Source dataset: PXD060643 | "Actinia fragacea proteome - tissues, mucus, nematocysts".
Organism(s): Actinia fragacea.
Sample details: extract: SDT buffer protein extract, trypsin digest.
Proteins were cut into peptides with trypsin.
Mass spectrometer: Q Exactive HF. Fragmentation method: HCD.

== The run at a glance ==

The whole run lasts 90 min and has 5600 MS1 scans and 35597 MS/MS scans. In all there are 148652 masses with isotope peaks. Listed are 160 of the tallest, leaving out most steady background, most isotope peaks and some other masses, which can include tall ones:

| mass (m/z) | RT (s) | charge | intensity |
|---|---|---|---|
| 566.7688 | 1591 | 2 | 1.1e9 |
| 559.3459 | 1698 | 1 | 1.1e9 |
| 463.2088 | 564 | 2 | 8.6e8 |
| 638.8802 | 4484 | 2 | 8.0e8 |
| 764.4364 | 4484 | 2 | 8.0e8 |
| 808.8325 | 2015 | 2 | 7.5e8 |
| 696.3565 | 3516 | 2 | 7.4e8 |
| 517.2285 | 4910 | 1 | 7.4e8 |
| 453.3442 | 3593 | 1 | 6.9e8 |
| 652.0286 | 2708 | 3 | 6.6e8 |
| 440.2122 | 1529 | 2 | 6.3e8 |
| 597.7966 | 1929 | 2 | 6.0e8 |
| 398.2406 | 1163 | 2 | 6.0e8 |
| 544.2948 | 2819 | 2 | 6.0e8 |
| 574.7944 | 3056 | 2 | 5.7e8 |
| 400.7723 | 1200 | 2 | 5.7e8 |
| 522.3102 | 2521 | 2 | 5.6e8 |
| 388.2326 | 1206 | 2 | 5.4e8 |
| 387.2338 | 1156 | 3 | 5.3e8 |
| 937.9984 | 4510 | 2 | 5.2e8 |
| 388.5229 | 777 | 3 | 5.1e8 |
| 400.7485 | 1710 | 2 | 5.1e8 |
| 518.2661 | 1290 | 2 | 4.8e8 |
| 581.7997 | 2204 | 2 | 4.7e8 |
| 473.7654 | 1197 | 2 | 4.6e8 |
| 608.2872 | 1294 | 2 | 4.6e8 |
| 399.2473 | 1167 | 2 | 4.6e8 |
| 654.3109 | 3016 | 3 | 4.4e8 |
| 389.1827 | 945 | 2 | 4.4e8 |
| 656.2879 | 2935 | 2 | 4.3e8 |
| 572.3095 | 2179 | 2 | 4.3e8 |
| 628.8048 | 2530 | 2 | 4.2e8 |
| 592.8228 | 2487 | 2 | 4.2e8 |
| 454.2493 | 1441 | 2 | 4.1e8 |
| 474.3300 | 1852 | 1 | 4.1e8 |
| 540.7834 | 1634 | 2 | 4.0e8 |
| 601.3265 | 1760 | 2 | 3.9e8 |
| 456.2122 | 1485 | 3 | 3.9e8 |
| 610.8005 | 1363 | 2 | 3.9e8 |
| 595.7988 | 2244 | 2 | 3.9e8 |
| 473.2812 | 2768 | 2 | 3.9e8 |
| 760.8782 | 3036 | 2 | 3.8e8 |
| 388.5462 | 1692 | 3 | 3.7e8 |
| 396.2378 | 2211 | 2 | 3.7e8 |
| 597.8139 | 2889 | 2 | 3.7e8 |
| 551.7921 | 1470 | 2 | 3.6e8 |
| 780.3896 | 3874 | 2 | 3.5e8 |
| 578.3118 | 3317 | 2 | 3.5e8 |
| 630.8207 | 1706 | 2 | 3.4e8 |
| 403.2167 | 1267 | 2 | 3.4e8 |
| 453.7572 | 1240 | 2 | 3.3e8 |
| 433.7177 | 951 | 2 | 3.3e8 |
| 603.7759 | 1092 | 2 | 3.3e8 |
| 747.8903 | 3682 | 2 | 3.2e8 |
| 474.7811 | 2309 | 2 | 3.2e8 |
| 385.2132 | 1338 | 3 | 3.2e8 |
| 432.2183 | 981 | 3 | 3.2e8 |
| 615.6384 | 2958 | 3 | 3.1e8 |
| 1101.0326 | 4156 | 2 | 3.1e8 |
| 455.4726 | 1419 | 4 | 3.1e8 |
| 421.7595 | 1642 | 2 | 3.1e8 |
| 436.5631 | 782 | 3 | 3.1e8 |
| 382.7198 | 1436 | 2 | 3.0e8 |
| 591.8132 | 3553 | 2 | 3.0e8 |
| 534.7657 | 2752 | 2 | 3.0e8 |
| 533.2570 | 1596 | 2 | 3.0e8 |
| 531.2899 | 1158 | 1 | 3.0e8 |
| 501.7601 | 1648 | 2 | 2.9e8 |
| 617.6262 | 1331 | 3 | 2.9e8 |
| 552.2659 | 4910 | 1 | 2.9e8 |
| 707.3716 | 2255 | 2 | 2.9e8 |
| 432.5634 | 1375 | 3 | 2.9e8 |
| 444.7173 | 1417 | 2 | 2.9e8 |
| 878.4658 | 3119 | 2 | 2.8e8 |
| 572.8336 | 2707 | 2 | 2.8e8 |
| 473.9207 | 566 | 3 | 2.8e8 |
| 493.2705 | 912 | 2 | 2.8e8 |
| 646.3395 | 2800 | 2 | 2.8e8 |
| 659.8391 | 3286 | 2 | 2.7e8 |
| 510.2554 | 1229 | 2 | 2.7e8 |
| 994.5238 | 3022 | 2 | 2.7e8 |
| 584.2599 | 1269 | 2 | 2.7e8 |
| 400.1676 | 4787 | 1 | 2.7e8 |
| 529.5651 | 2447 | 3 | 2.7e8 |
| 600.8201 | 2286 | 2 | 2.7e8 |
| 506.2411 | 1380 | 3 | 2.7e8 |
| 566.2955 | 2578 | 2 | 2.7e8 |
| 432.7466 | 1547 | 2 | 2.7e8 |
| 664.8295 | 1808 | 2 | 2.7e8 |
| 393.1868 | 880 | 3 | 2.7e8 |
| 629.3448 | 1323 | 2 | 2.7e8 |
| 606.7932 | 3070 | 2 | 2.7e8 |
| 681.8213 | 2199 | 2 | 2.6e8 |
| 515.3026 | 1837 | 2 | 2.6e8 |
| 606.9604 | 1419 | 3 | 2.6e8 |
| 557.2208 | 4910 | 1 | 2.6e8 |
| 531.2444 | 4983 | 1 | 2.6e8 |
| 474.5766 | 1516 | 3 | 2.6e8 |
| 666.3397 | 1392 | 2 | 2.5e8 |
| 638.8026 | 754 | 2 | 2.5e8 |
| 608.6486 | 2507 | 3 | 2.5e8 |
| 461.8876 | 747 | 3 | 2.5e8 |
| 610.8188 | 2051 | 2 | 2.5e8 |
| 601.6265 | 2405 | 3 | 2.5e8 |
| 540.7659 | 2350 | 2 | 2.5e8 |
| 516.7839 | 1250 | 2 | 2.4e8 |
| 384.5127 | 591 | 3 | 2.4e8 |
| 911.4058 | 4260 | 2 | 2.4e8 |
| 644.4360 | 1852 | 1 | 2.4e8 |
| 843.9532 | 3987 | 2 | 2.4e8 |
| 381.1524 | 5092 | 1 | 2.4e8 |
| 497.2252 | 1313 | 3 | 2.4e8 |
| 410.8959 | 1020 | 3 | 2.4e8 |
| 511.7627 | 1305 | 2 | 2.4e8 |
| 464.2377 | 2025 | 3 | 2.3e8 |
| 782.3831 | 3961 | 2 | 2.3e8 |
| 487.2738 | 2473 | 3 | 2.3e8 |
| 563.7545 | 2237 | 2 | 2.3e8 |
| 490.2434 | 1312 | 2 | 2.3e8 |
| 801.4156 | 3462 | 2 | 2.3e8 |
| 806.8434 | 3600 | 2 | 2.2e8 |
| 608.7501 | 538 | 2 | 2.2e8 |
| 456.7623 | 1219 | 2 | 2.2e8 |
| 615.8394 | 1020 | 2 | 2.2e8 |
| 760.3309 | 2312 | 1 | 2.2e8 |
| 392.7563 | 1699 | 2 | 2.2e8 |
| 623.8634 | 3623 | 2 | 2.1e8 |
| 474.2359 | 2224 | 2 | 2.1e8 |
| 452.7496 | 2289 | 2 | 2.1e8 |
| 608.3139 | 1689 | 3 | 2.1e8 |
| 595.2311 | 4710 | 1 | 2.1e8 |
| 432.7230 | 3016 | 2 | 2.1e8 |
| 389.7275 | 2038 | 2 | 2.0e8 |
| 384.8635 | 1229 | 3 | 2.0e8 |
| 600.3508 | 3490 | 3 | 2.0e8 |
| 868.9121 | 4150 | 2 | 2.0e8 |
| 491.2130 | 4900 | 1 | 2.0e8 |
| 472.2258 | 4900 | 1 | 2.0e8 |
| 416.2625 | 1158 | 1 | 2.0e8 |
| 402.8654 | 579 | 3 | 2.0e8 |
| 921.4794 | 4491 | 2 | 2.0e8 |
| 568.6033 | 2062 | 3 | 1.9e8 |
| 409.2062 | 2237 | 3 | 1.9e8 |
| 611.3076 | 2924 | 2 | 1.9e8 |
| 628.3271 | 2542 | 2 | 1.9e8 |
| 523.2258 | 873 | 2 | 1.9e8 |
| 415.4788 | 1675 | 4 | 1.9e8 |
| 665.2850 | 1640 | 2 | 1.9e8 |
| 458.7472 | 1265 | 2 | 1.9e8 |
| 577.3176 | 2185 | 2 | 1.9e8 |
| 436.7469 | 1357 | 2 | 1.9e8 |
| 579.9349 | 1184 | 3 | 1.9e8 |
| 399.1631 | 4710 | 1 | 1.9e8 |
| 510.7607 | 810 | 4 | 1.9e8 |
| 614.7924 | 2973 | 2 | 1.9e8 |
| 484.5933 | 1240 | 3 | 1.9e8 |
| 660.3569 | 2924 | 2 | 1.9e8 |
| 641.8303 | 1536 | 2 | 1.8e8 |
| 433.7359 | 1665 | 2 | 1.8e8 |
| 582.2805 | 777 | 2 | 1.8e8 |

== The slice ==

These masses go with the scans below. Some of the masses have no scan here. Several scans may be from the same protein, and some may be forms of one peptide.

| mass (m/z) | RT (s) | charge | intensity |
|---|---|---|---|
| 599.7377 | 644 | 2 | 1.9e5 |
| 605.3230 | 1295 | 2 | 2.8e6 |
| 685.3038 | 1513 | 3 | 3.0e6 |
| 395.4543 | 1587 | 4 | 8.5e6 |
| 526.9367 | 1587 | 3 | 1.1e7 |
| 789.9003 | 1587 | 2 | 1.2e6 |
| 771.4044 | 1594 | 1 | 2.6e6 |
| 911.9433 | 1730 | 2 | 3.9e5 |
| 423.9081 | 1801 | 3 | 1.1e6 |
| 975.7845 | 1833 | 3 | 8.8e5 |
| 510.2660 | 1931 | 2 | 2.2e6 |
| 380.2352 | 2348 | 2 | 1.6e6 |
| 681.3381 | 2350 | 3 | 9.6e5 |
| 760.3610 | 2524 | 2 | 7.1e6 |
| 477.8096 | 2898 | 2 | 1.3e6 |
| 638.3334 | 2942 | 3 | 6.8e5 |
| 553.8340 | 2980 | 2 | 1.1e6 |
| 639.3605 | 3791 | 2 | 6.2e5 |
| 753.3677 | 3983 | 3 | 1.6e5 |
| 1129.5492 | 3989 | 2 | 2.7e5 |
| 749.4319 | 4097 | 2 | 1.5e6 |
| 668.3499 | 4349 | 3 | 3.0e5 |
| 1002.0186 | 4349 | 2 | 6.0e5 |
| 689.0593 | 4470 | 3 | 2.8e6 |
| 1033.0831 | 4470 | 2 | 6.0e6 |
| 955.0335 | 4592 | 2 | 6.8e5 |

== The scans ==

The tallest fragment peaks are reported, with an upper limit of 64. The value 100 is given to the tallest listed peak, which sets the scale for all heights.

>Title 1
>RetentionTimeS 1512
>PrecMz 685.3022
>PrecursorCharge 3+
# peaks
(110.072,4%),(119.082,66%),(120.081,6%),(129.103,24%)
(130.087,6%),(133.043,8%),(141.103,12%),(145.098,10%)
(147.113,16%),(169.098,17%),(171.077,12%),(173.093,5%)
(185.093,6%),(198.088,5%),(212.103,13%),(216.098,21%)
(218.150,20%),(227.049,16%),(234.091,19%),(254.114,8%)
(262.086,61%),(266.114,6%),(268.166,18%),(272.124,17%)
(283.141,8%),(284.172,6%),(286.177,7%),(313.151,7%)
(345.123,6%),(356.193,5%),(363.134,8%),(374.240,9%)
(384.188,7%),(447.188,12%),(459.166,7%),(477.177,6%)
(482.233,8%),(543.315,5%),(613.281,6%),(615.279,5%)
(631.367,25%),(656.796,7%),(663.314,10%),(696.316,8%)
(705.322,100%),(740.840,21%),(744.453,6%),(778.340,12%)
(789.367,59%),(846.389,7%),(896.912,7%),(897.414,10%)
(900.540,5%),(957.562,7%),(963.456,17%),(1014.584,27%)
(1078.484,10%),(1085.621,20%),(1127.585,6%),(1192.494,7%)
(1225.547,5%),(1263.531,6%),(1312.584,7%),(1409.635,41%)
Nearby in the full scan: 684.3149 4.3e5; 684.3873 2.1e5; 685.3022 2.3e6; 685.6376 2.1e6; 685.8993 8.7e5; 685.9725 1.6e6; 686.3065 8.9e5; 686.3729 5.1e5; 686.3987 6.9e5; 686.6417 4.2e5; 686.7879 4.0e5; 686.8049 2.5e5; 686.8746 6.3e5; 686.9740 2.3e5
Sequence: SC[+71.0371]TNPAPSFDGKDC[+57.0215]EGVAK (0.75); else anything else (0.25)
Protein: A disintegrin and metalloproteinase with thrombospondin motifs adt-2-like (LOC116287402, A0A6P8H0I0, Actinia tenebrosa), if the peptide is right
Annotation: 705.32 is y13 2+ | 262.09 is b2 | 789.37 is y15 2+ | 1409.64 is y13 | 129.10 is y1-H2O | 740.84 is y14 2+ | 216.10 is TN internal | 218.15 is y2 | 234.09 is a2 | 169.10 is PA internal | 963.46 is y9 | 147.11 is y1 | 212.10 is NP internal | 141.10 is PA-CO internal | 778.34 is y7 | 447.19 is PSFD internal | 1078.48 is y10 | 663.31 is y6 | 897.41 is y17 2+ M+1 | 374.24 is y4 | 482.23 is y9 2+ | 363.13 is b3 | 133.04 is imm C(cam) | 283.14 is NPA internal | 696.32 is y13-H2O 2+ | 313.15 is TNP internal | 896.91 is y17 2+ | 656.80 is y12 2+ | 1312.58 is y12 | 846.39 is y16 2+ | 384.19 is TNPA internal | 459.17 is b4-H2O | 185.09 is PS internal | 130.09 is y1-NH3 | 345.12 is b3-H2O | 120.08 is imm F | 477.18 is b4 | 613.28 is y11 2+ | 198.09 is TN-H2O internal | 1225.55 is y11 | 615.28 is PAPSFD internal

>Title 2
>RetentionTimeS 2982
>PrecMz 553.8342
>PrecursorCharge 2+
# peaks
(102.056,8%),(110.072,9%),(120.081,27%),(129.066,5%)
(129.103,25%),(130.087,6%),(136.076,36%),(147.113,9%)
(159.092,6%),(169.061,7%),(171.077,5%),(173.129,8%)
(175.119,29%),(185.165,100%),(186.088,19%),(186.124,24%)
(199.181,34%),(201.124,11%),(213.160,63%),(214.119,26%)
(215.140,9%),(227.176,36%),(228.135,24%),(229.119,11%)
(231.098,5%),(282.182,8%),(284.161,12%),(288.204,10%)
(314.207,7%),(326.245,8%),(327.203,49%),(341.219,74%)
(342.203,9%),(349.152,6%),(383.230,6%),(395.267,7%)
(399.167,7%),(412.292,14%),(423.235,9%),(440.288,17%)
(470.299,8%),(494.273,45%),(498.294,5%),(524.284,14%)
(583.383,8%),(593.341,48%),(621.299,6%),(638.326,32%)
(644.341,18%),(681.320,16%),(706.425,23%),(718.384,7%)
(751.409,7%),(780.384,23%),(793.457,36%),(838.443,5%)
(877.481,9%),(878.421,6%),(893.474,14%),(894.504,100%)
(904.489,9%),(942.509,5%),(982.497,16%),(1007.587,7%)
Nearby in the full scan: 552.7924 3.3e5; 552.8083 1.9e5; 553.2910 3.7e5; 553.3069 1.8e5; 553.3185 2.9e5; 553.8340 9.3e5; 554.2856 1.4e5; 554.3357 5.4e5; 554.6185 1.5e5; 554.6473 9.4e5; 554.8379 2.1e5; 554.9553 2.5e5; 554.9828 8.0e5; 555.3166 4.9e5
Sequence: VLTSLVGYVR (0.99)
Protein: Exocyst complex component 5 (LOC116299621, A0A6P8I6D6, Actinia tenebrosa)
Annotation: 894.50 is y8 | 185.17 is a2 | 213.16 is b2 | 593.34 is y5 | 494.27 is y4 | 136.08 is imm Y | 793.46 is y7 | 175.12 is y1 | 706.43 is y6 | 201.12 is SL internal | 215.14 is LT internal | 877.48 is y8-NH3 | 173.13 is SL-CO internal | 314.21 is b3 | 1007.59 is y9 | 383.23 is b4-H2O

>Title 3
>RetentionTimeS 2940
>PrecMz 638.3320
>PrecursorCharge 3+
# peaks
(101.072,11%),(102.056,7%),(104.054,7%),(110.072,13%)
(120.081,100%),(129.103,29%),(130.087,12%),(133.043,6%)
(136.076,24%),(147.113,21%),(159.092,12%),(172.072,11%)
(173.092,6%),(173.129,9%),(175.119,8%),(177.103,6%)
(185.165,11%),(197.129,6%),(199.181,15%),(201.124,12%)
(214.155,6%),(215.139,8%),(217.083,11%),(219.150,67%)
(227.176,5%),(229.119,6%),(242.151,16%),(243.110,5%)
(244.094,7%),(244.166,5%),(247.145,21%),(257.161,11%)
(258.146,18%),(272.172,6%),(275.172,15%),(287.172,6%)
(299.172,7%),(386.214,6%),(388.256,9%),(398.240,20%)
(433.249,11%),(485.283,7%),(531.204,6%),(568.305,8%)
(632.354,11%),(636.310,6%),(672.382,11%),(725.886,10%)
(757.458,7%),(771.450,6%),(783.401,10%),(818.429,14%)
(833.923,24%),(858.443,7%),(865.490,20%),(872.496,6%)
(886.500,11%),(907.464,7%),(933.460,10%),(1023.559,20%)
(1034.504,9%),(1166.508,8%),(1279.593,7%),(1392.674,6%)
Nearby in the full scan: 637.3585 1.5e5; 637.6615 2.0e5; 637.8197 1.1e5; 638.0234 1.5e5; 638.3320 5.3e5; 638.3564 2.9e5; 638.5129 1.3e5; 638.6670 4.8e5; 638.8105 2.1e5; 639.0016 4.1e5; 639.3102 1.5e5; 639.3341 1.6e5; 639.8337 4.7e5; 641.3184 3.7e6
Sequence: VFTDADQIHEAANIIQK (0.99)
Protein: Exocyst complex component 5 (LOC116299621, A0A6P8I6D6, Actinia tenebrosa)
Annotation: 120.08 is imm F | 219.15 is a2 | 129.10 is y1-H2O | 833.92 is y15 2+ | 247.15 is b2 | 147.11 is y1 | 1023.56 is y9 | 258.15 is y2-NH3 | 242.15 is QI internal | 199.18 is II-CO internal | 275.17 is y2 | 110.07 is imm H | 130.09 is y1-NH3 | 886.50 is y8 | 101.07 is imm Q | 257.16 is y2-H2O | 217.08 is TD internal | 725.89 is y13 2+ | 783.40 is y14 2+ | 388.26 is y3 | 907.46 is y16 2+ | 244.09 is DQ internal | 757.46 is y7 | 299.17 is ANI internal | 102.06 is imm E | 214.16 is QI-CO internal | 227.18 is II internal

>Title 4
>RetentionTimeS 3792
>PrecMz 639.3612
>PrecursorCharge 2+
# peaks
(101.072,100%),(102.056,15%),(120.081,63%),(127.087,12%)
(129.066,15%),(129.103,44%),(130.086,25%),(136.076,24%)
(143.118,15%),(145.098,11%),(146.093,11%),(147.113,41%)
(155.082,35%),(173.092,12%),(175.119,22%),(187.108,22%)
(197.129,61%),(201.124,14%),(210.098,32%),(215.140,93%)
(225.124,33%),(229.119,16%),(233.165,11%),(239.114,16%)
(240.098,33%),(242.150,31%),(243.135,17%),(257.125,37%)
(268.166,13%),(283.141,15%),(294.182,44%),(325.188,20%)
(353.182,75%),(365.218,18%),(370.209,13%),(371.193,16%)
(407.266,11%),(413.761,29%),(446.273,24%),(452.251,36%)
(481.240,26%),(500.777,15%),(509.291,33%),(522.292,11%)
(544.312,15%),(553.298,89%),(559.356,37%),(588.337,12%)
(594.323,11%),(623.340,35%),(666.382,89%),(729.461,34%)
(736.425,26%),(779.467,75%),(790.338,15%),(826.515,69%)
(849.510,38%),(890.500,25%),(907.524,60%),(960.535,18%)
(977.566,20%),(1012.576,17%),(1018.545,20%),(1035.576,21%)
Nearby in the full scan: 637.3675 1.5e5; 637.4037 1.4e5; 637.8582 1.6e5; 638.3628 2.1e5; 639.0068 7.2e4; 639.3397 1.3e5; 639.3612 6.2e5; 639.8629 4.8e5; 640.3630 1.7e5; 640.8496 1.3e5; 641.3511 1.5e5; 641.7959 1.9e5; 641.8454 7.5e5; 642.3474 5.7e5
Sequence: ATQQLITDLFK (0.99)
Protein: Ubiquitin-conjugating enzyme E2 Q2-like (LOC116307938, A0A6P8J3B0, Actinia tenebrosa)
Annotation: 101.07 is imm Q | 120.08 is imm F | 294.18 is y2 | 129.10 is y1-H2O | 147.11 is y1 | 849.51 is y7 | 155.08 is b2-H2O | 623.34 is y5 | 736.43 is y6 | 130.09 is y1-NH3 | 977.57 is y8 | 960.54 is y8-NH3 | 283.14 is b3-H2O | 544.31 is y9-H2O 2+ | 370.21 is QQL internal | 173.09 is b2 | 145.10 is a2 | 522.29 is y4 | 407.27 is y3

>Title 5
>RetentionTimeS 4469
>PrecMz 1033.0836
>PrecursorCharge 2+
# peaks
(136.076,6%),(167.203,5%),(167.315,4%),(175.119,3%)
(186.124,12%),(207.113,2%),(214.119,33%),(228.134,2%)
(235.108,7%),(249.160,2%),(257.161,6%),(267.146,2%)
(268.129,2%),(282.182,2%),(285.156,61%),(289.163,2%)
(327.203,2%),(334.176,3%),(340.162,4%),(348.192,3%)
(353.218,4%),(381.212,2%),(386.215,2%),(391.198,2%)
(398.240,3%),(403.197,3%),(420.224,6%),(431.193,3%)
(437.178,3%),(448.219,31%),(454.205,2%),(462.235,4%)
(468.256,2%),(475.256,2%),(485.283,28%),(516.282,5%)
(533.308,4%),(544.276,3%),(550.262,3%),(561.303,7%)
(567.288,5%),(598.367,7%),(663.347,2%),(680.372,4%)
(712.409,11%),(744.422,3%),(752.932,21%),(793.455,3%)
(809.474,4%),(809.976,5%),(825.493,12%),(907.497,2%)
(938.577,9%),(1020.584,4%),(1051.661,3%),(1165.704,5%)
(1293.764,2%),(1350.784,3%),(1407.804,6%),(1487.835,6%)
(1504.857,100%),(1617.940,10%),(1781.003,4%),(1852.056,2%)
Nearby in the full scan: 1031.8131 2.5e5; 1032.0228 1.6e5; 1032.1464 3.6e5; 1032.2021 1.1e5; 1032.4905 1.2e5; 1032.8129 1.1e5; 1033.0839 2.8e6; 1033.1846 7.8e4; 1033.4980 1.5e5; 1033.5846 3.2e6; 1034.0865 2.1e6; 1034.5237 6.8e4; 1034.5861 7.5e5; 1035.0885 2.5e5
Sequence: NVAYLPGGQNLLLNLPVNR (0.99)
Protein: Prohibitin (LOC116295634, A0A6P8HVK6, Actinia tenebrosa)
Annotation: 1504.86 is y14 | 285.16 is b3 | 214.12 is b2 | 448.22 is b4 | 485.28 is y4 | 752.93 is y14 2+ | 186.12 is a2 | 825.49 is y7 | 712.41 is y6 | 1617.94 is y15 | 938.58 is y8 | 598.37 is y5 | 235.11 is AY internal | 561.30 is b5 | 1407.80 is y13 | 257.16 is a3 | 420.22 is a4 | 1487.84 is y14-NH3 | 136.08 is imm Y | 567.29 is PGGQNL internal | 809.98 is y15 2+ M+1 | 1165.70 is y10 | 809.47 is y15 2+ | 533.31 is a5 | 340.16 is PGGQ internal | 1781.00 is y16 | 1350.78 is y12 | 1051.66 is y9 | 544.28 is b5-NH3 | 348.19 is AYL internal | 175.12 is y1 | 744.42 is y14-NH3 2+ | 334.18 is VAY internal | 431.19 is b4-NH3 | 454.21 is PGGQN internal | 207.11 is AY-CO internal | 289.16 is y2 | 228.13 is NL internal | 1293.76 is y11 | 468.26 is y4-NH3 | 268.13 is b3-NH3 | 267.15 is b3-H2O | 1852.06 is y17

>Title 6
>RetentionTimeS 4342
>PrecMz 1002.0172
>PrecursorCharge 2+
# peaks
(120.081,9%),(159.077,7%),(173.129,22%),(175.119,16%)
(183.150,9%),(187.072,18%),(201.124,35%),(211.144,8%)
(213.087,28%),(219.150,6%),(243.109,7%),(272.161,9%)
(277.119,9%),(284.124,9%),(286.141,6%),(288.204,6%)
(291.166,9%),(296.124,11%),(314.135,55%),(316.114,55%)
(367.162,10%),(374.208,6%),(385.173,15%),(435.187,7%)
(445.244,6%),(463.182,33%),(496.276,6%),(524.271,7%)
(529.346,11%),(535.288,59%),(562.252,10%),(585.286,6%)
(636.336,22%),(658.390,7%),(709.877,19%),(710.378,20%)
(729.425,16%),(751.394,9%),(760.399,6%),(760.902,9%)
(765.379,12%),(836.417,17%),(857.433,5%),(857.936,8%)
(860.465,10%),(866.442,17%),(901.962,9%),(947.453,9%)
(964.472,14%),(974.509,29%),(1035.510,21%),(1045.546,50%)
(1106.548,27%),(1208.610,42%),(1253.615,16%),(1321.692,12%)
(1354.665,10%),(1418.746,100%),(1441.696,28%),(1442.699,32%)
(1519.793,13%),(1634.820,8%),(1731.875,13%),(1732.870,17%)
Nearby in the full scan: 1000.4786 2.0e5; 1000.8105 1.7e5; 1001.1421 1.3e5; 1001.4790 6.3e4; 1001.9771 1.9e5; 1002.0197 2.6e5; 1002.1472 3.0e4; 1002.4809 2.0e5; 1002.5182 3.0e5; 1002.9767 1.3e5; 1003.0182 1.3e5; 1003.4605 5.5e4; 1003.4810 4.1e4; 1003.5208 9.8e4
Sequence: SIAPDTPLYANMAEQIIR (0.99)
Protein: Muscle, skeletal receptor tyrosine protein kinase-like isoform X1 (LOC116299835, A0A6P8IEM5, Actinia tenebrosa)
Annotation: 1418.75 is y12 | 314.14 is PDT internal | 1045.55 is y9 | 1208.61 is y10 | 201.12 is b2 | 974.51 is y8 | 213.09 is PD internal | 173.13 is a2 | 710.38 is y12 2+ M+1 | 709.88 is y12 2+ | 1732.87 is y15 M+1 | 866.44 is y15 2+ | 175.12 is y1 | 729.43 is y6 | 385.17 is APDT internal | 1731.88 is y15 | 1519.79 is y13 | 1321.69 is y11 | 529.35 is y4 | 296.12 is PDT-H2O internal | 860.47 is y7 | 272.16 is b3 | 760.90 is y13 2+ M+1 | 183.15 is PL-CO internal | 284.12 is APD internal | 901.96 is y16 2+ | 751.39 is y13-H2O 2+ | 857.94 is y15-H2O 2+ M+1 | 1634.82 is y14 | 211.14 is PL internal | 524.27 is PDTPL internal | 658.39 is y5 | 374.21 is PLY internal | 760.40 is y13 2+ | 288.20 is y2 | 585.29 is b6 | 445.24 is PLYA internal | 857.43 is y15-H2O 2+
Probably mixed in: DAEFVSTFAAQAETPFGSK, 2+, precursor 1001.97. Ions: 187.07 is b2 | 291.17 is y3 | 316.11 is b3 | 463.18 is b4 | 535.29 is y5 | 562.25 is b5 | 636.34 is y6 | 765.38 is y7 | 836.42 is y8 | 964.47 is y9 | 1035.51 is y10 | 1106.55 is y11 | 1253.62 is y12 | 1354.67 is y13 | 1441.70 is y14

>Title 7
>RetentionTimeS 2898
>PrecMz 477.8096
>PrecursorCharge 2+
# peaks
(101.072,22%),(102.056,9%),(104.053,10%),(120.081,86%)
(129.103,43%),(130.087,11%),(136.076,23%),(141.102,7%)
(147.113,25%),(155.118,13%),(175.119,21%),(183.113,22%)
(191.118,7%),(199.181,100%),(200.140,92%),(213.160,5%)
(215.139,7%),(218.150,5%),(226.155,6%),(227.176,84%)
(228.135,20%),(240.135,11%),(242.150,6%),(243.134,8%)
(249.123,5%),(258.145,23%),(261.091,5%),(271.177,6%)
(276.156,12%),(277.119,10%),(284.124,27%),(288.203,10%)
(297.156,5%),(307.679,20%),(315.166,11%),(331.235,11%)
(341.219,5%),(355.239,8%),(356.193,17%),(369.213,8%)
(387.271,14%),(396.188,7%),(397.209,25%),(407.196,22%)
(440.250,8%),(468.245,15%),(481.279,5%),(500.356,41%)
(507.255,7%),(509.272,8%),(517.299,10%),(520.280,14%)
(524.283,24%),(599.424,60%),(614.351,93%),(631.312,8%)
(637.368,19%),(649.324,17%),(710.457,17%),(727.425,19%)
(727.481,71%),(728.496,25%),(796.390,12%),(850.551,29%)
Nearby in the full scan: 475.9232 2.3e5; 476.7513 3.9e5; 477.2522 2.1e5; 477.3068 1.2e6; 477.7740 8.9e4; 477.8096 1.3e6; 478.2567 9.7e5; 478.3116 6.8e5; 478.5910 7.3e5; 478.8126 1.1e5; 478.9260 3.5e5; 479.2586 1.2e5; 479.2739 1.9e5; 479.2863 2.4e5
Sequence: NLQVLVLR (0.99)
Protein: Ras suppressor protein 1-like (LOC116287426, A0A6P8H0L0, Actinia tenebrosa)
Annotation: 200.14 is a2 | 727.48 is y6 | 599.42 is y5 | 500.36 is y4 | 101.07 is imm Q | 175.12 is y1 | 228.14 is b2 | 356.19 is b3 | 710.46 is y6-NH3 | 387.27 is y3 | 288.20 is y2 | 271.18 is y2-NH3 | 341.22 is LQV internal

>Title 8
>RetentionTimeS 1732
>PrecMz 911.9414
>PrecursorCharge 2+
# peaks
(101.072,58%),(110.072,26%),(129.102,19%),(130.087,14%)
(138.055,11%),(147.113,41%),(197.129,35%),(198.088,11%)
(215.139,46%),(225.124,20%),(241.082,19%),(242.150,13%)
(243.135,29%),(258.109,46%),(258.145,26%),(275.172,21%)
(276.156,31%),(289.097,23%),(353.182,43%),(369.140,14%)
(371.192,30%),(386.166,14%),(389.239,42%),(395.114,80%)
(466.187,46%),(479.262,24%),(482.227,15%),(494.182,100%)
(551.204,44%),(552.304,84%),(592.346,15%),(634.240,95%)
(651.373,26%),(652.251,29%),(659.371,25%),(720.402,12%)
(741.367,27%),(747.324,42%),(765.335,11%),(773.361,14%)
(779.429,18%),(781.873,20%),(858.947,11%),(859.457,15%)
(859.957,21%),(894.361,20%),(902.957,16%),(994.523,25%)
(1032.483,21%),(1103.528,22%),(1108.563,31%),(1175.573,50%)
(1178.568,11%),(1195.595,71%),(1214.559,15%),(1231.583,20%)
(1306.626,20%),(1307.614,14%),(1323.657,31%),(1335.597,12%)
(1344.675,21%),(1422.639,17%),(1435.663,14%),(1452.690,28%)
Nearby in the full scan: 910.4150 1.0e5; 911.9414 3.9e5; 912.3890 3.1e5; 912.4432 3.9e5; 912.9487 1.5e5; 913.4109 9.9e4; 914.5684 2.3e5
Sequence: EIQEQSNSQQVYLEK (0.90)
Protein: Retinol dehydrogenase 11-like (LOC116290937, A0A6P8HMP7, Actinia tenebrosa)
Annotation: 552.30 is y4 | 1195.60 is y10 | 101.07 is imm Q | 215.14 is a2 | 353.18 is b3-H2O | 389.24 is y3 | 147.11 is y1 | 1108.56 is y9 | 276.16 is y2 | 1323.66 is y11 | 371.19 is b3 | 243.14 is b2 | 1452.69 is y12 | 651.37 is y5 | 258.15 is y2-H2O | 994.52 is y8 | 781.87 is y13-H2O 2+ | 1306.63 is y11-NH3 | 225.12 is b2-H2O | 129.10 is y1-H2O | 779.43 is y6 | 482.23 is b4-H2O | 130.09 is y1-NH3 | 386.17 is QEQ internal | 1435.66 is y12-NH3 | 1178.57 is y10-NH3
Probably mixed in: EIVHLQAGQC[+57.0215]GNQIGAK, 2+, precursor 911.96. Ions: 275.17 is y3 | 479.26 is b4 | 592.35 is b5 | 720.40 is b6 | 1103.53 is y11 | 1231.58 is y12 | 1307.61 is b12 | 1344.68 is y13

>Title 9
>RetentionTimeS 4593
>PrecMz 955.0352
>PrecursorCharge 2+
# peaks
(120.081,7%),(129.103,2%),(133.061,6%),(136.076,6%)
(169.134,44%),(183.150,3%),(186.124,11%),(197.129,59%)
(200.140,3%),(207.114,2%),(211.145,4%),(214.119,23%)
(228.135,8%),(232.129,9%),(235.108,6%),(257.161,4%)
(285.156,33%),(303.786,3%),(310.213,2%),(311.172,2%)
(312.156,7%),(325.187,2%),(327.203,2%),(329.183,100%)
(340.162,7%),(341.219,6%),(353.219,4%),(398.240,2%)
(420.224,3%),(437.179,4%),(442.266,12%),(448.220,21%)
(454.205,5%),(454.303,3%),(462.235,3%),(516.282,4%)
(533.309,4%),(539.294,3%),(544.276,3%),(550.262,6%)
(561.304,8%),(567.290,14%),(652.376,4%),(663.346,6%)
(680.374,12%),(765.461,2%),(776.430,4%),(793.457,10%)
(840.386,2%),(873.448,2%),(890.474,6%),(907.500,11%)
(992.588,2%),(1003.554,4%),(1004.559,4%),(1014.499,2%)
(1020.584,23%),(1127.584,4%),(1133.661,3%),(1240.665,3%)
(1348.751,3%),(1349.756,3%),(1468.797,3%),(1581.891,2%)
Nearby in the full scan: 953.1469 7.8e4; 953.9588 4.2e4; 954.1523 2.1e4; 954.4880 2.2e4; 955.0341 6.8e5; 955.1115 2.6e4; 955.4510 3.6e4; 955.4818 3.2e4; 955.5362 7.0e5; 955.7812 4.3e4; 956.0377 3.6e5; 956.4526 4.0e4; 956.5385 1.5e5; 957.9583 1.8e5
Compared with scan 5, the neutral mass is about 156.10 Da lighter. The peaks in common include scan 5's b2, b3, b4 and b5. Moved by the same mass: scan 5's y2 to 133.06 (y1 here), y4 to 329.18 (y3 here), y5 to 442.27 (y4 here), y14 to 1348.75 (y13 here).
Sequence: NVAYLPGGQNLLLNLPVN (0.99)
Protein: Prohibitin (LOC116295634, A0A6P8HVK6, Actinia tenebrosa)
Annotation: 329.18 is y3 | 197.13 is PV internal | 169.13 is PV-CO internal | 285.16 is b3 | 214.12 is b2 | 448.22 is b4 | 567.29 is PGGQNL internal | 442.27 is y4 | 186.12 is a2 | 232.13 is y2 | 561.30 is b5 | 228.14 is NL internal | 312.16 is y3-NH3 | 340.16 is PGGQ internal | 136.08 is imm Y | 133.06 is y1 | 341.22 is NLL internal | 235.11 is AY internal | 454.21 is PGGQN internal | 257.16 is a3 | 1127.58 is b11 | 211.15 is LP internal | 533.31 is a5 | 183.15 is LP-CO internal | 544.28 is b5-NH3 | 1240.67 is b12 | 200.14 is NL-CO internal | 420.22 is a4 | 1349.76 is y13 M+1 | 454.30 is NLLL internal | 1348.75 is y13 | 311.17 is y3-H2O | 310.21 is LPV internal | 207.11 is AY-CO internal | 1014.50 is b10 | 992.59 is y9-NH3 | 325.19 is NLP internal

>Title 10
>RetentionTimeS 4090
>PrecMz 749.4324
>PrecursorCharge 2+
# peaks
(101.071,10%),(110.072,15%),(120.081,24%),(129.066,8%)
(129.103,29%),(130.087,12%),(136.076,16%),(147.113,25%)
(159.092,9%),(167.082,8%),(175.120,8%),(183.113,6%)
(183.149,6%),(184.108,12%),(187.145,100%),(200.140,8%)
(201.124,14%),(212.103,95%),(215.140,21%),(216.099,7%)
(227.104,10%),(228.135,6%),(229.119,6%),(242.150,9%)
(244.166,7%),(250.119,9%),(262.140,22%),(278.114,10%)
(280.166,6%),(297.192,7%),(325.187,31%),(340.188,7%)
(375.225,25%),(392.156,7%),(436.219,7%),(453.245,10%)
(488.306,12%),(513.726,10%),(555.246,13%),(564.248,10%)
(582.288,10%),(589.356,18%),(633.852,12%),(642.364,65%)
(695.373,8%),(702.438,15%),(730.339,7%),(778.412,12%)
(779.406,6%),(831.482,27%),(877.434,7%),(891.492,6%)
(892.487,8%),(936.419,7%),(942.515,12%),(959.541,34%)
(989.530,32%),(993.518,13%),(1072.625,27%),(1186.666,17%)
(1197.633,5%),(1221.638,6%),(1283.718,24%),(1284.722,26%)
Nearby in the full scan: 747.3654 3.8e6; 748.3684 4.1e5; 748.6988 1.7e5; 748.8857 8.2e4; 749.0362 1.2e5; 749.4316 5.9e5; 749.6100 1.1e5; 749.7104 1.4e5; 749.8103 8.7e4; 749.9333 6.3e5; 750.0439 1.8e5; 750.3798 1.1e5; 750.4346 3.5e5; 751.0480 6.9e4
Sequence: TLPNIQELTILDK (0.99)
Protein: Metalloendopeptidase (LOC116303370, A0A6P8IPE1, Actinia tenebrosa)
Annotation: 187.15 is a2 | 212.10 is PN internal | 642.36 is y11 2+ | 959.54 is y8 | 325.19 is LPN internal | 129.10 is y1-H2O | 1072.63 is y9 | 831.48 is y7 | 1284.72 is y11 M+1 | 147.11 is y1 | 375.23 is y3 | 1283.72 is y11 | 262.14 is y2 | 215.14 is b2 | 589.36 is y5 | 1186.67 is y10 | 702.44 is y6 | 201.12 is LD-CO internal | 993.52 is b9-NH3 | 778.41 is b7-H2O | 942.52 is y8-NH3 | 184.11 is PN-CO internal | 130.09 is y1-NH3 | 633.85 is y11-NH3 2+ | 488.31 is y4 | 453.25 is PNIQ internal | 101.07 is imm Q | 582.29 is PNIQE internal | 242.15 is IQ internal | 695.37 is PNIQEL internal | 200.14 is NI-CO internal | 892.49 is b8-NH3 | 228.14 is NI internal | 229.12 is LD internal | 891.49 is b8-H2O

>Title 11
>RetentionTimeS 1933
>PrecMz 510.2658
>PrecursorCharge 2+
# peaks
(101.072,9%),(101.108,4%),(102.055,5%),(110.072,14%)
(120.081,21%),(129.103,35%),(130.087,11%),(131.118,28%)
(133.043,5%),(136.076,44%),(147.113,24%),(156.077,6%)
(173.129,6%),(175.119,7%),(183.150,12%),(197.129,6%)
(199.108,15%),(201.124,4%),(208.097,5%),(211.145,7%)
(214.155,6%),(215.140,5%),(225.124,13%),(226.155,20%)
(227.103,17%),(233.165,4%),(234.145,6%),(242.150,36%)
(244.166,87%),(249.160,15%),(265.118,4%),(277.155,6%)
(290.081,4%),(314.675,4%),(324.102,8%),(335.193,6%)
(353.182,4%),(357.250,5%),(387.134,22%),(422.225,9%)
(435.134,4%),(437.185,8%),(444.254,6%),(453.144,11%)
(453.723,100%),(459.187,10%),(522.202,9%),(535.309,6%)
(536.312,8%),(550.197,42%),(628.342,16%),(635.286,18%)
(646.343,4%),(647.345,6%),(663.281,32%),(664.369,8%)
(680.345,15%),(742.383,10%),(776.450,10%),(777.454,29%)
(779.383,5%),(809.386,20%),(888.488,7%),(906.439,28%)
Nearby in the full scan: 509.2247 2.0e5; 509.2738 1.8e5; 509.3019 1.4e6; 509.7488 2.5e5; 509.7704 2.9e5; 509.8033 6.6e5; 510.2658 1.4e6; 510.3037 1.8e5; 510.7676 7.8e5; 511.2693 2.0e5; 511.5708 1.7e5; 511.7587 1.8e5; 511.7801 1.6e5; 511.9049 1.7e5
Sequence: IPEC[+57.0215]YIPK (0.99)
Protein: Muscle, skeletal receptor tyrosine protein kinase-like isoform X1 (LOC116299835, A0A6P8IEM5, Actinia tenebrosa)
Annotation: 453.72 is y7 2+ | 244.17 is y2 | 136.08 is imm Y | 550.20 is PEC[+57.0215]Y internal | 129.10 is y1-H2O | 663.28 is b5 | 906.44 is y7 | 147.11 is y1 | 387.13 is PEC[+57.0215] internal | 809.39 is y6 | 226.16 is y2-H2O | 635.29 is a5 | 227.10 is PE internal | 199.11 is PE-CO internal | 680.35 is y5 | 249.16 is YI-CO internal | 183.15 is a2 | 453.14 is EC[+57.0215]Y internal | 130.09 is y1-NH3 | 437.19 is C[+57.0215]YI internal | 324.10 is C[+57.0215]Y internal | 211.15 is b2 | 277.16 is YI internal | 357.25 is y3 | 102.06 is imm E | 133.04 is imm C(cam) | 435.13 is EC[+57.0215]Y-H2O internal | 101.11 is imm K | 290.08 is EC[+57.0215] internal

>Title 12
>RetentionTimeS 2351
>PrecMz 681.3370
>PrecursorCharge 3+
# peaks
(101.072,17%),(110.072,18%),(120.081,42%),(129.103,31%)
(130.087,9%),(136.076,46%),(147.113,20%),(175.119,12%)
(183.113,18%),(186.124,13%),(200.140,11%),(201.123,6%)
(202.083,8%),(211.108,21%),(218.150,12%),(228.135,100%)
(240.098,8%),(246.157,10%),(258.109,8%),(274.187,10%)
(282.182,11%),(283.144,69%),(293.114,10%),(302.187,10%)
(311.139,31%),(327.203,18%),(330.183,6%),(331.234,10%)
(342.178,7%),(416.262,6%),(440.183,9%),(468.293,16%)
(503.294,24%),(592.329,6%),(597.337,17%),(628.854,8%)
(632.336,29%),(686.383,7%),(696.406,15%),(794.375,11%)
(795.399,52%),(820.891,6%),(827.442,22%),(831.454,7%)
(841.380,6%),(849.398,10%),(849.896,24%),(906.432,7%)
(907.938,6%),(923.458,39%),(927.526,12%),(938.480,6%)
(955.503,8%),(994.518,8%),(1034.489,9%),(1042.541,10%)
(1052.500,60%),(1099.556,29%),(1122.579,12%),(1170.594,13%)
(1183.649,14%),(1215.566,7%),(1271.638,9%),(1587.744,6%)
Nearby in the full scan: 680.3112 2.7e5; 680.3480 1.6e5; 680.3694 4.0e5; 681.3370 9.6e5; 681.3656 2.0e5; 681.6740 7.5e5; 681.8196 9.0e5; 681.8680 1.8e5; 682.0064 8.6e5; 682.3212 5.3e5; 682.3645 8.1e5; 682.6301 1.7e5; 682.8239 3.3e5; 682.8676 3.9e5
Sequence: INVQNSDTAGSQMVEHLAK (0.75); else anything else (0.25)
Annotation: 228.14 is b2 | 129.10 is y1-H2O | 1099.56 is y10 | 849.90 is y16-NH3 2+ | 827.44 is y7 | 211.11 is b2-NH3 | 147.11 is y1 | 110.07 is imm H | 327.20 is b3 | 597.34 is y5 | 101.07 is imm Q | 468.29 is y4 | 696.41 is y6 | 1170.59 is y11 | 218.15 is y2 | 200.14 is a2 | 794.38 is y15 2+ | 331.23 is y3 | 1042.54 is y9 | 849.40 is y16-H2O 2+ | 1271.64 is y12 | 130.09 is y1-NH3 | 955.50 is y8 | 1215.57 is b12 | 342.18 is NVQ internal | 201.12 is y2-NH3 | 938.48 is y8-NH3 | 1587.74 is y15 | 907.94 is y17 2+

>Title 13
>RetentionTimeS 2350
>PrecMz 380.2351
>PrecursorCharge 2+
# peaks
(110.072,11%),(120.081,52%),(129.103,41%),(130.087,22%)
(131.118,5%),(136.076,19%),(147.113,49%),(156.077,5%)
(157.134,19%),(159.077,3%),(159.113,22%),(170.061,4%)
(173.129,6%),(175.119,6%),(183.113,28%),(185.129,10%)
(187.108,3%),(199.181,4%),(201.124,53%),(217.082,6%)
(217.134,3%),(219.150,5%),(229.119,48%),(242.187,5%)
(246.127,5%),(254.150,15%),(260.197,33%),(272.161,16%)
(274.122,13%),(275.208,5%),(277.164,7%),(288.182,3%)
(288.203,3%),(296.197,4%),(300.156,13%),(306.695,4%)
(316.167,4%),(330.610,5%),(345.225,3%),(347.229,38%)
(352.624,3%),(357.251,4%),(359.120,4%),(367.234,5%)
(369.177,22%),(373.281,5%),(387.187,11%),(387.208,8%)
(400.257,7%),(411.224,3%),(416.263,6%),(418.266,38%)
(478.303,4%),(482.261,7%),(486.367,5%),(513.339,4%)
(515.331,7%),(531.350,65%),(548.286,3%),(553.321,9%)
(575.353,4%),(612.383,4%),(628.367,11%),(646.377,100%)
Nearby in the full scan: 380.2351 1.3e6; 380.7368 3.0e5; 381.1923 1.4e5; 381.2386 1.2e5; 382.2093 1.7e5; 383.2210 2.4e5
Sequence: LDLASLK (0.75); else IDIASIK (0.25)
I/L variants: identical fragment masses.
Protein: Retinol dehydrogenase 11-like (LOC116290937, A0A6P8HMP7, Actinia tenebrosa)
Annotation for the first candidate: 646.38 is y6 | 531.35 is y5 | 201.12 is a2 | 147.11 is y1 | 229.12 is b2 | 129.10 is y1-H2O | 418.27 is y4 | 347.23 is y3 | 260.20 is y2 | 130.09 is y1-NH3 | 157.13 is LA-CO internal | 272.16 is LAS internal | 254.15 is LAS-H2O internal | 300.16 is DLA internal | 387.19 is DLAS internal | 628.37 is y6-H2O | 185.13 is LA internal | 482.26 is b5-H2O | 400.26 is y4-H2O | 242.19 is y2-H2O | 513.34 is y5-H2O | 159.08 is AS internal

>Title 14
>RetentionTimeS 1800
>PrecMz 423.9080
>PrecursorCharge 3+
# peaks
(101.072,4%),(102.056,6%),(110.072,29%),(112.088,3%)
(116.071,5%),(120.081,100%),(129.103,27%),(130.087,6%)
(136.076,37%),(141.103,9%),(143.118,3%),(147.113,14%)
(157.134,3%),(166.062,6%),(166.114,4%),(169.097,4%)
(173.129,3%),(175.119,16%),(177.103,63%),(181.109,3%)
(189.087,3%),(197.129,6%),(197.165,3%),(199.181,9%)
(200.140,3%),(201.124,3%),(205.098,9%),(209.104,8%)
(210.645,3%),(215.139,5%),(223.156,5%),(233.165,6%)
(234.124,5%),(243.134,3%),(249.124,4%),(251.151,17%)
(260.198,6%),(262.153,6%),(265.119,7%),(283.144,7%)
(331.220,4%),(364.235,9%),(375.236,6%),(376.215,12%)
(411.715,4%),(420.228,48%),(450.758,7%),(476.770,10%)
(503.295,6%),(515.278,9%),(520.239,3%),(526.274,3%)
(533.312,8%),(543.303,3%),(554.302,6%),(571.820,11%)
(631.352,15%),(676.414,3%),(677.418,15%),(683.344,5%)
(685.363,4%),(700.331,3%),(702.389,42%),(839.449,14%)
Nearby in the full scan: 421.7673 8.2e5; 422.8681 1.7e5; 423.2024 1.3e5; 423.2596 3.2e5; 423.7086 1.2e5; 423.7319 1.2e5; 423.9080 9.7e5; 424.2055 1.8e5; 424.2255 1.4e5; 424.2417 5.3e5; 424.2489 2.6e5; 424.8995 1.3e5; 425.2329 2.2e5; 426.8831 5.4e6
Sequence: GFILHAQQISR (0.99)
Protein: Signal recognition particle subunit SRP68 (LOC116307455, A0A6P8J9Q9, Actinia tenebrosa)
Annotation: 120.08 is imm F | 177.10 is a2 | 420.23 is y7 2+ | 702.39 is y6 | 110.07 is imm H | 251.15 is LH internal | 175.12 is y1 | 631.35 is y5 | 839.45 is y7 | 476.77 is y8 2+ | 364.24 is ILH internal | 205.10 is b2 | 533.31 is y9 2+ | 209.10 is HA internal | 375.24 is y3 | 262.15 is y2 | 503.30 is y4 | 223.16 is LH-CO internal | 411.72 is y7-NH3 2+ | 685.36 is y6-NH3 | 101.07 is imm Q | 173.13 is IS-CO internal | 112.09 is imm R-NH3 | 201.12 is IS internal | 181.11 is HA-CO internal

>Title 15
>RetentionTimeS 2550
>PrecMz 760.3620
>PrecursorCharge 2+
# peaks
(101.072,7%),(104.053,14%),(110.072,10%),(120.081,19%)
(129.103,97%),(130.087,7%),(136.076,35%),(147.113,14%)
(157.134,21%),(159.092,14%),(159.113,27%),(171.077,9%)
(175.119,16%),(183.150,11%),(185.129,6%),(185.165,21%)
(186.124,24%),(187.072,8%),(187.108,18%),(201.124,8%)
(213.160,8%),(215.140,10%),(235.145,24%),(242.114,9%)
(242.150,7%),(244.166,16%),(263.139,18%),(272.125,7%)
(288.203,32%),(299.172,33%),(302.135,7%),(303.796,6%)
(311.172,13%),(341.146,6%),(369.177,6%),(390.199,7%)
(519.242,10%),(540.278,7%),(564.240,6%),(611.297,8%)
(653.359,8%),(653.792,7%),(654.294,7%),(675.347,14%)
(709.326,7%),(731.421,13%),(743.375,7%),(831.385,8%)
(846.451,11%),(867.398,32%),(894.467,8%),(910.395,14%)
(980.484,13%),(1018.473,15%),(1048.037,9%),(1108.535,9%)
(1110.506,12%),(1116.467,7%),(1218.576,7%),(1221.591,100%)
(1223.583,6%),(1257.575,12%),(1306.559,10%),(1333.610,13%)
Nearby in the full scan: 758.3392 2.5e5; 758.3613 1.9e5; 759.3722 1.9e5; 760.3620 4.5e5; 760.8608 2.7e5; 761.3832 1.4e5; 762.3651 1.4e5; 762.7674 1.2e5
Sequence: unassigned

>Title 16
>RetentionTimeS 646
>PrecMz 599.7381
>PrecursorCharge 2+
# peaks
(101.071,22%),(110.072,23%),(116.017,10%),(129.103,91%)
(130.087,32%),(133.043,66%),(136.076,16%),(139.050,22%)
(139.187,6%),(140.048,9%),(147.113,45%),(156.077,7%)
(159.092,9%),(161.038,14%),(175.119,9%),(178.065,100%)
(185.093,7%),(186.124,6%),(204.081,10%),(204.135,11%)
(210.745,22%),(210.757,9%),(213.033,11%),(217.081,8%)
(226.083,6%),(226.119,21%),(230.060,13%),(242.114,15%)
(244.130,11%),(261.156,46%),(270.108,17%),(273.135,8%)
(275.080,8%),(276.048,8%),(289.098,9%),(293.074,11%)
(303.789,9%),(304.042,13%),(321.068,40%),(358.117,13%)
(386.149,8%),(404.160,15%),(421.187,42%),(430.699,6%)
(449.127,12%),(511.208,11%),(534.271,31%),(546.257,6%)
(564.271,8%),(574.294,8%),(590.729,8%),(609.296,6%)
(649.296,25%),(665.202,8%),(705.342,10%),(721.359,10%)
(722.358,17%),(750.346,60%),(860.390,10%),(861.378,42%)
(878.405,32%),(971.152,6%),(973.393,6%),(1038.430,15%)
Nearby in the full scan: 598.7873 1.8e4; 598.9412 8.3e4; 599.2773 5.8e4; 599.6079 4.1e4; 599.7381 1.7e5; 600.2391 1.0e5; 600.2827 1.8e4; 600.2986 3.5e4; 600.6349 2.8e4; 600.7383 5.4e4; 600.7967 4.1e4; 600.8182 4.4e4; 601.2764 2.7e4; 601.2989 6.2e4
Sequence: C[+57.0215]C[+57.0215]QTDLC[+57.0215]NK (0.99)
Protein: A disintegrin and metalloproteinase with thrombospondin motifs adt-2-like (LOC116287402, A0A6P8H0I0, Actinia tenebrosa)
Annotation: 129.10 is y1-H2O | 133.04 is a1 | 750.35 is y6 | 261.16 is y2 | 147.11 is y1 | 421.19 is y3 | 861.38 is y7-NH3 | 321.07 is b2 | 878.41 is y7 | 130.09 is y1-NH3 | 534.27 is y4 | 649.30 is y5 | 101.07 is imm Q | 1038.43 is y8 | 404.16 is y3-NH3 | 449.13 is b3 | 244.13 is y2-NH3 | 511.21 is y8-NH3 2+ | 293.07 is a2 | 860.39 is y7-H2O | 289.10 is C[+57.0215]Q internal | 665.20 is b5 | 275.08 is C[+57.0215]N internal | 590.73 is precursor-H2O 2+ | 217.08 is TD internal | 430.70 is y7-H2O 2+

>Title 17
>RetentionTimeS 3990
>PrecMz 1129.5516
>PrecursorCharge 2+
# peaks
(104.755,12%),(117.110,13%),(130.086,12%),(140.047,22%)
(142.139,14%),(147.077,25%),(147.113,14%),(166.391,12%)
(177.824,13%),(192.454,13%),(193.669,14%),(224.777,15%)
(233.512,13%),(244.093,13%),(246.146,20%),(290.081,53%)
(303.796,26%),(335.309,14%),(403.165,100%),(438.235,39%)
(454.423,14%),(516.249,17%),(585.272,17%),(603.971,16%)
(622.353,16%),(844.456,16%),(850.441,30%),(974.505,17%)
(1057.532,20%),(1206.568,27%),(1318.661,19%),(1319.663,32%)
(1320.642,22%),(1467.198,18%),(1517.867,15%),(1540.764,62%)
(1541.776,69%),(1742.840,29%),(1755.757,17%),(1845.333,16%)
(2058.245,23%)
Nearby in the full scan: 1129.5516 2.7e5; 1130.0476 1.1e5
Sequence: C[+57.0215]ELLSNPSDLASNAYAIYQK at M+1 (0.85); else anything else (0.15)
Protein: Exocyst complex component 5 (LOC116299621, A0A6P8I6D6, Actinia tenebrosa)
Annotation: 403.17 is b3 | 1541.78 is y14 M+1 | 1540.76 is y14 | 290.08 is b2 | 438.24 is y3 | 1057.53 is y9 | 585.27 is b5-H2O | 516.25 is b4 | 622.35 is y5 | 147.11 is y1 | 130.09 is y1-NH3

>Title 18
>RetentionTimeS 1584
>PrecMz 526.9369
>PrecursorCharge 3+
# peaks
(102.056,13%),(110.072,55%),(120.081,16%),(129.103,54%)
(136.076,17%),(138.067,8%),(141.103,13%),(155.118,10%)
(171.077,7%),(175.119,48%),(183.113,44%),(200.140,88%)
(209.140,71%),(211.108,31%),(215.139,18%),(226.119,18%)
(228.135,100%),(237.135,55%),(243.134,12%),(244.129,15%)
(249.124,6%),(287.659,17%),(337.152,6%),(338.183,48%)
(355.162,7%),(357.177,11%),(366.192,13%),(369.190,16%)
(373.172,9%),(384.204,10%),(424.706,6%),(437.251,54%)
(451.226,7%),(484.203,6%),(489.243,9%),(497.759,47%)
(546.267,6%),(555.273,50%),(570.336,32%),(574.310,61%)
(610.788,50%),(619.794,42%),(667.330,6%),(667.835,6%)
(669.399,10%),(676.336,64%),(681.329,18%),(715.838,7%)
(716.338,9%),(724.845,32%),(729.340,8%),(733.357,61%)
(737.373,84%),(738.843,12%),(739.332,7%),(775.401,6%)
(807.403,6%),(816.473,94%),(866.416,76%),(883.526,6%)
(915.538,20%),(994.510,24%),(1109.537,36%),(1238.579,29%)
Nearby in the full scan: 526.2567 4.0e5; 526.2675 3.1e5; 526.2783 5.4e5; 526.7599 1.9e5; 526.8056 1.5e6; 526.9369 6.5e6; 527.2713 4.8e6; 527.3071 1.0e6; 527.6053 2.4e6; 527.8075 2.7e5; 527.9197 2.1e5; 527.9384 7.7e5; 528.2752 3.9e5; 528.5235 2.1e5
Sequence: INLEDKEYHVYR (0.99)
Protein: 10 kDa heat shock protein, mitochondrial (LOC116296732, A0A6P8I6K1, Actinia tenebrosa)
Annotation: 228.14 is b2 | 200.14 is a2 | 737.37 is y5 | 866.42 is y6 | 209.14 is HV-CO internal | 676.34 is y10 2+ | 733.36 is y11 2+ | 574.31 is y4 | 237.14 is HV internal | 110.07 is imm H | 437.25 is y3 | 555.27 is y8 2+ | 610.79 is y9-H2O 2+ | 338.18 is y2 | 175.12 is y1 | 497.76 is y7 2+ | 619.79 is y9 2+ | 1109.54 is y8 | 724.85 is y11-NH3 2+ | 211.11 is b2-NH3 | 1238.58 is y9 | 994.51 is y7 | 215.14 is LE-CO internal | 136.08 is imm Y | 287.66 is y4 2+ | 369.19 is y5 2+ | 244.13 is DK internal | 102.06 is imm E | 243.13 is LE internal | 357.18 is NLE internal | 489.24 is y7-NH3 2+ | 373.17 is EDK internal | 355.16 is EDK-H2O internal | 451.23 is y10 3+ | 546.27 is y8-H2O 2+ | 424.71 is y6-H2O 2+ | 667.33 is y10-H2O 2+ | 667.84 is y10-H2O 2+ M+1

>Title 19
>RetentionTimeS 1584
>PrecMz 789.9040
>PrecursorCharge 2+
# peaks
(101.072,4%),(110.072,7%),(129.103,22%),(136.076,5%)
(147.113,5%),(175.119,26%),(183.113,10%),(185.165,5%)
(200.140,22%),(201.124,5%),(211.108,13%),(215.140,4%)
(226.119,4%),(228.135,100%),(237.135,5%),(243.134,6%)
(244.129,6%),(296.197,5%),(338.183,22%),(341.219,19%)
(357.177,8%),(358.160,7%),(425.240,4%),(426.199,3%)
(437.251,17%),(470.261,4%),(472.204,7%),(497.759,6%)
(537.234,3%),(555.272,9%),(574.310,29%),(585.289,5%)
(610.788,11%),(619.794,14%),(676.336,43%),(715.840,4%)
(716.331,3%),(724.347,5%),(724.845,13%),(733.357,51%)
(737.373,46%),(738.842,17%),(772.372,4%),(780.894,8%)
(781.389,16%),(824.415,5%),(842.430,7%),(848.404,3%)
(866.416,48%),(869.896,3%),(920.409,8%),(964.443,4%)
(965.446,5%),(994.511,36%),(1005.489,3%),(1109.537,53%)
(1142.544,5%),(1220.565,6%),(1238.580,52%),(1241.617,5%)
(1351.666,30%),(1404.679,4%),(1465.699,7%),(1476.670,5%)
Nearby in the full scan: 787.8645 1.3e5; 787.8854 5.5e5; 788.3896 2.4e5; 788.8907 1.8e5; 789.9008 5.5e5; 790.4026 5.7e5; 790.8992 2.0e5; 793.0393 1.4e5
Same neutral mass as scan 18, in a different charge state and at about the same time. Shared peaks include scan 18's y7, y7 2+, y8, y8 2+, y9, y9 2+, y10 2+ and y11 2+.
Sequence: INLEDKEYHVYR (0.99)
Protein: 10 kDa heat shock protein, mitochondrial (LOC116296732, A0A6P8I6K1, Actinia tenebrosa)
Annotation: 228.14 is b2 | 1109.54 is y8 | 1238.58 is y9 | 733.36 is y11 2+ | 866.42 is y6 | 737.37 is y5 | 676.34 is y10 2+ | 994.51 is y7 | 1351.67 is y10 | 574.31 is y4 | 175.12 is y1 | 200.14 is a2 | 338.18 is y2 | 341.22 is b3 | 437.25 is y3 | 781.39 is precursor-NH3 2+ | 619.79 is y9 2+ | 211.11 is b2-NH3 | 724.85 is y11-NH3 2+ | 610.79 is y9-H2O 2+ | 555.27 is y8 2+ | 357.18 is NLE internal | 780.89 is precursor-H2O 2+ | 842.43 is b7 | 358.16 is LED internal | 472.20 is NLED internal | 110.07 is imm H | 1465.70 is y11 | 243.13 is LE internal | 244.13 is DK internal | 1220.57 is y9-H2O | 497.76 is y7 2+ | 724.35 is y11-H2O 2+ | 1241.62 is b10 | 585.29 is b5 | 136.08 is imm Y | 824.42 is b7-H2O | 1142.54 is b9 | 237.14 is HV internal | 470.26 is b4 | 1404.68 is b11 | 215.14 is LE-CO internal | 1005.49 is b8 | 848.40 is y6-H2O

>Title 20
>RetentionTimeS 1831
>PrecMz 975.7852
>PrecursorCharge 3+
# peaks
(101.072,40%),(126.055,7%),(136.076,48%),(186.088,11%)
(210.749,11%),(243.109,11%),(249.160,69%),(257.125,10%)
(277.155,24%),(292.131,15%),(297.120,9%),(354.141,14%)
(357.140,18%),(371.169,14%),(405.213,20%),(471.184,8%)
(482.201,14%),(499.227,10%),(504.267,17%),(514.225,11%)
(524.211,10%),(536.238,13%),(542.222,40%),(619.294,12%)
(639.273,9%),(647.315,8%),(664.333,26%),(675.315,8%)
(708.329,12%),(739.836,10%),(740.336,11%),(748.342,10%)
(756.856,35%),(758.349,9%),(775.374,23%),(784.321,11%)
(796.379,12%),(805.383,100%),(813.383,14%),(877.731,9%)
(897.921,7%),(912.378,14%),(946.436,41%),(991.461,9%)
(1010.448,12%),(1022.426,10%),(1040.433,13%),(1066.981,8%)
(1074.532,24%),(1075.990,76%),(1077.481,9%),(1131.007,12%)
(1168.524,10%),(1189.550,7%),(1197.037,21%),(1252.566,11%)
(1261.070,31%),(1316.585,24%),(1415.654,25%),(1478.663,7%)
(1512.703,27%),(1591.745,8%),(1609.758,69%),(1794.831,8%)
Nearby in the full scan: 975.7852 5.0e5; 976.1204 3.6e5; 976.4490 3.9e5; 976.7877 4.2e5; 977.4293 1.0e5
Sequence: unidentified

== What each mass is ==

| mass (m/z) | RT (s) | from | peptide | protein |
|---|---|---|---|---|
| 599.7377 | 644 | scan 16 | C[+57.0215]C[+57.0215]QTDLC[+57.0215]NK | A disintegrin and metalloproteinase with thrombospondin motifs adt-2-like (A0A6P8H0I0) |
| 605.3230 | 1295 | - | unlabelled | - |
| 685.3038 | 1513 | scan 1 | SC[+71.0371]TNPAPSFDGKDC[+57.0215]EGVAK (uncertain) | A disintegrin and metalloproteinase with thrombospondin motifs adt-2-like (A0A6P8H0I0), if the peptide is right |
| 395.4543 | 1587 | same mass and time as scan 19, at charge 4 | INLEDKEYHVYR | 10 kDa heat shock protein, mitochondrial (A0A6P8I6K1) |
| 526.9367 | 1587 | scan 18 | INLEDKEYHVYR | 10 kDa heat shock protein, mitochondrial (A0A6P8I6K1) |
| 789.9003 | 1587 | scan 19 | INLEDKEYHVYR | 10 kDa heat shock protein, mitochondrial (A0A6P8I6K1) |
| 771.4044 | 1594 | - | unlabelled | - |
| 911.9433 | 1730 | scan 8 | EIQEQSNSQQVYLEK | Retinol dehydrogenase 11-like (A0A6P8HMP7) |
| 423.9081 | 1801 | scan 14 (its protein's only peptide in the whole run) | GFILHAQQISR | Signal recognition particle subunit SRP68 (A0A6P8J9Q9) (rests on one peptide) |
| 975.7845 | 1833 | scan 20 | unlabelled | - |
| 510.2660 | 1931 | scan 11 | IPEC[+57.0215]YIPK | Muscle, skeletal receptor tyrosine protein kinase-like isoform X1 (A0A6P8IEM5) |
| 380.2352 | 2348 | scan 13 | LDLASLK (I or L uncertain) | Retinol dehydrogenase 11-like (A0A6P8HMP7) |
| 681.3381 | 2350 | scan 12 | INVQNSDTAGSQMVEHLAK (uncertain) | - |
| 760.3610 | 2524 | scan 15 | unlabelled | - |
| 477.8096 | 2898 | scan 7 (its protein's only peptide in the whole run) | NLQVLVLR | Ras suppressor protein 1-like (A0A6P8H0L0) (rests on one peptide) |
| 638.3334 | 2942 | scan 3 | VFTDADQIHEAANIIQK | Exocyst complex component 5 (A0A6P8I6D6) |
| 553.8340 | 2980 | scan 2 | VLTSLVGYVR | Exocyst complex component 5 (A0A6P8I6D6) |
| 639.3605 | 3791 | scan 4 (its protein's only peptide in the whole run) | ATQQLITDLFK | Ubiquitin-conjugating enzyme E2 Q2-like (A0A6P8J3B0) (rests on one peptide) |
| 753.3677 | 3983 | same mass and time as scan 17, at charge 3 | C[+57.0215]ELLSNPSDLASNAYAIYQK at M+1 | Exocyst complex component 5 (A0A6P8I6D6) |
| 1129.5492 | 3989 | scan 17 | C[+57.0215]ELLSNPSDLASNAYAIYQK at M+1 | Exocyst complex component 5 (A0A6P8I6D6) |
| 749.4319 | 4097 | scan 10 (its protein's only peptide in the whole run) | TLPNIQELTILDK | Metalloendopeptidase (A0A6P8IPE1) (rests on one peptide) |
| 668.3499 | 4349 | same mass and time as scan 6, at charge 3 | SIAPDTPLYANMAEQIIR | Muscle, skeletal receptor tyrosine protein kinase-like isoform X1 (A0A6P8IEM5) |
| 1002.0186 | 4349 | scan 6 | SIAPDTPLYANMAEQIIR | Muscle, skeletal receptor tyrosine protein kinase-like isoform X1 (A0A6P8IEM5) |
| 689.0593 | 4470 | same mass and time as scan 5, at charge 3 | NVAYLPGGQNLLLNLPVNR | Prohibitin (A0A6P8HVK6) |
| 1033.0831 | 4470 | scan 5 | NVAYLPGGQNLLLNLPVNR | Prohibitin (A0A6P8HVK6) |
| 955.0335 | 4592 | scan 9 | NVAYLPGGQNLLLNLPVN | Prohibitin (A0A6P8HVK6) |

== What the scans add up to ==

- Scans 2, 3 and 17: 3 peptides of Exocyst complex component 5 (LOC116299621, A0A6P8I6D6, Actinia tenebrosa). These scans cover residues 149-165, 430-449 and 540-549 of its 711 residues.
- Scans 5 and 9: 2 peptides of Prohibitin (LOC116295634, A0A6P8HVK6, Actinia tenebrosa). These scans cover residues 256-274 of its 274 residues.
- Scans 6 and 11: 2 peptides of Muscle, skeletal receptor tyrosine protein kinase-like isoform X1 (LOC116299835, A0A6P8IEM5, Actinia tenebrosa). These scans cover residues 70-87 and 211-218 of its 356 residues.
- Scans 8 and 13: 2 peptides of Retinol dehydrogenase 11-like (LOC116290937, A0A6P8HMP7, Actinia tenebrosa). These scans cover residues 81-102 of its 318 residues.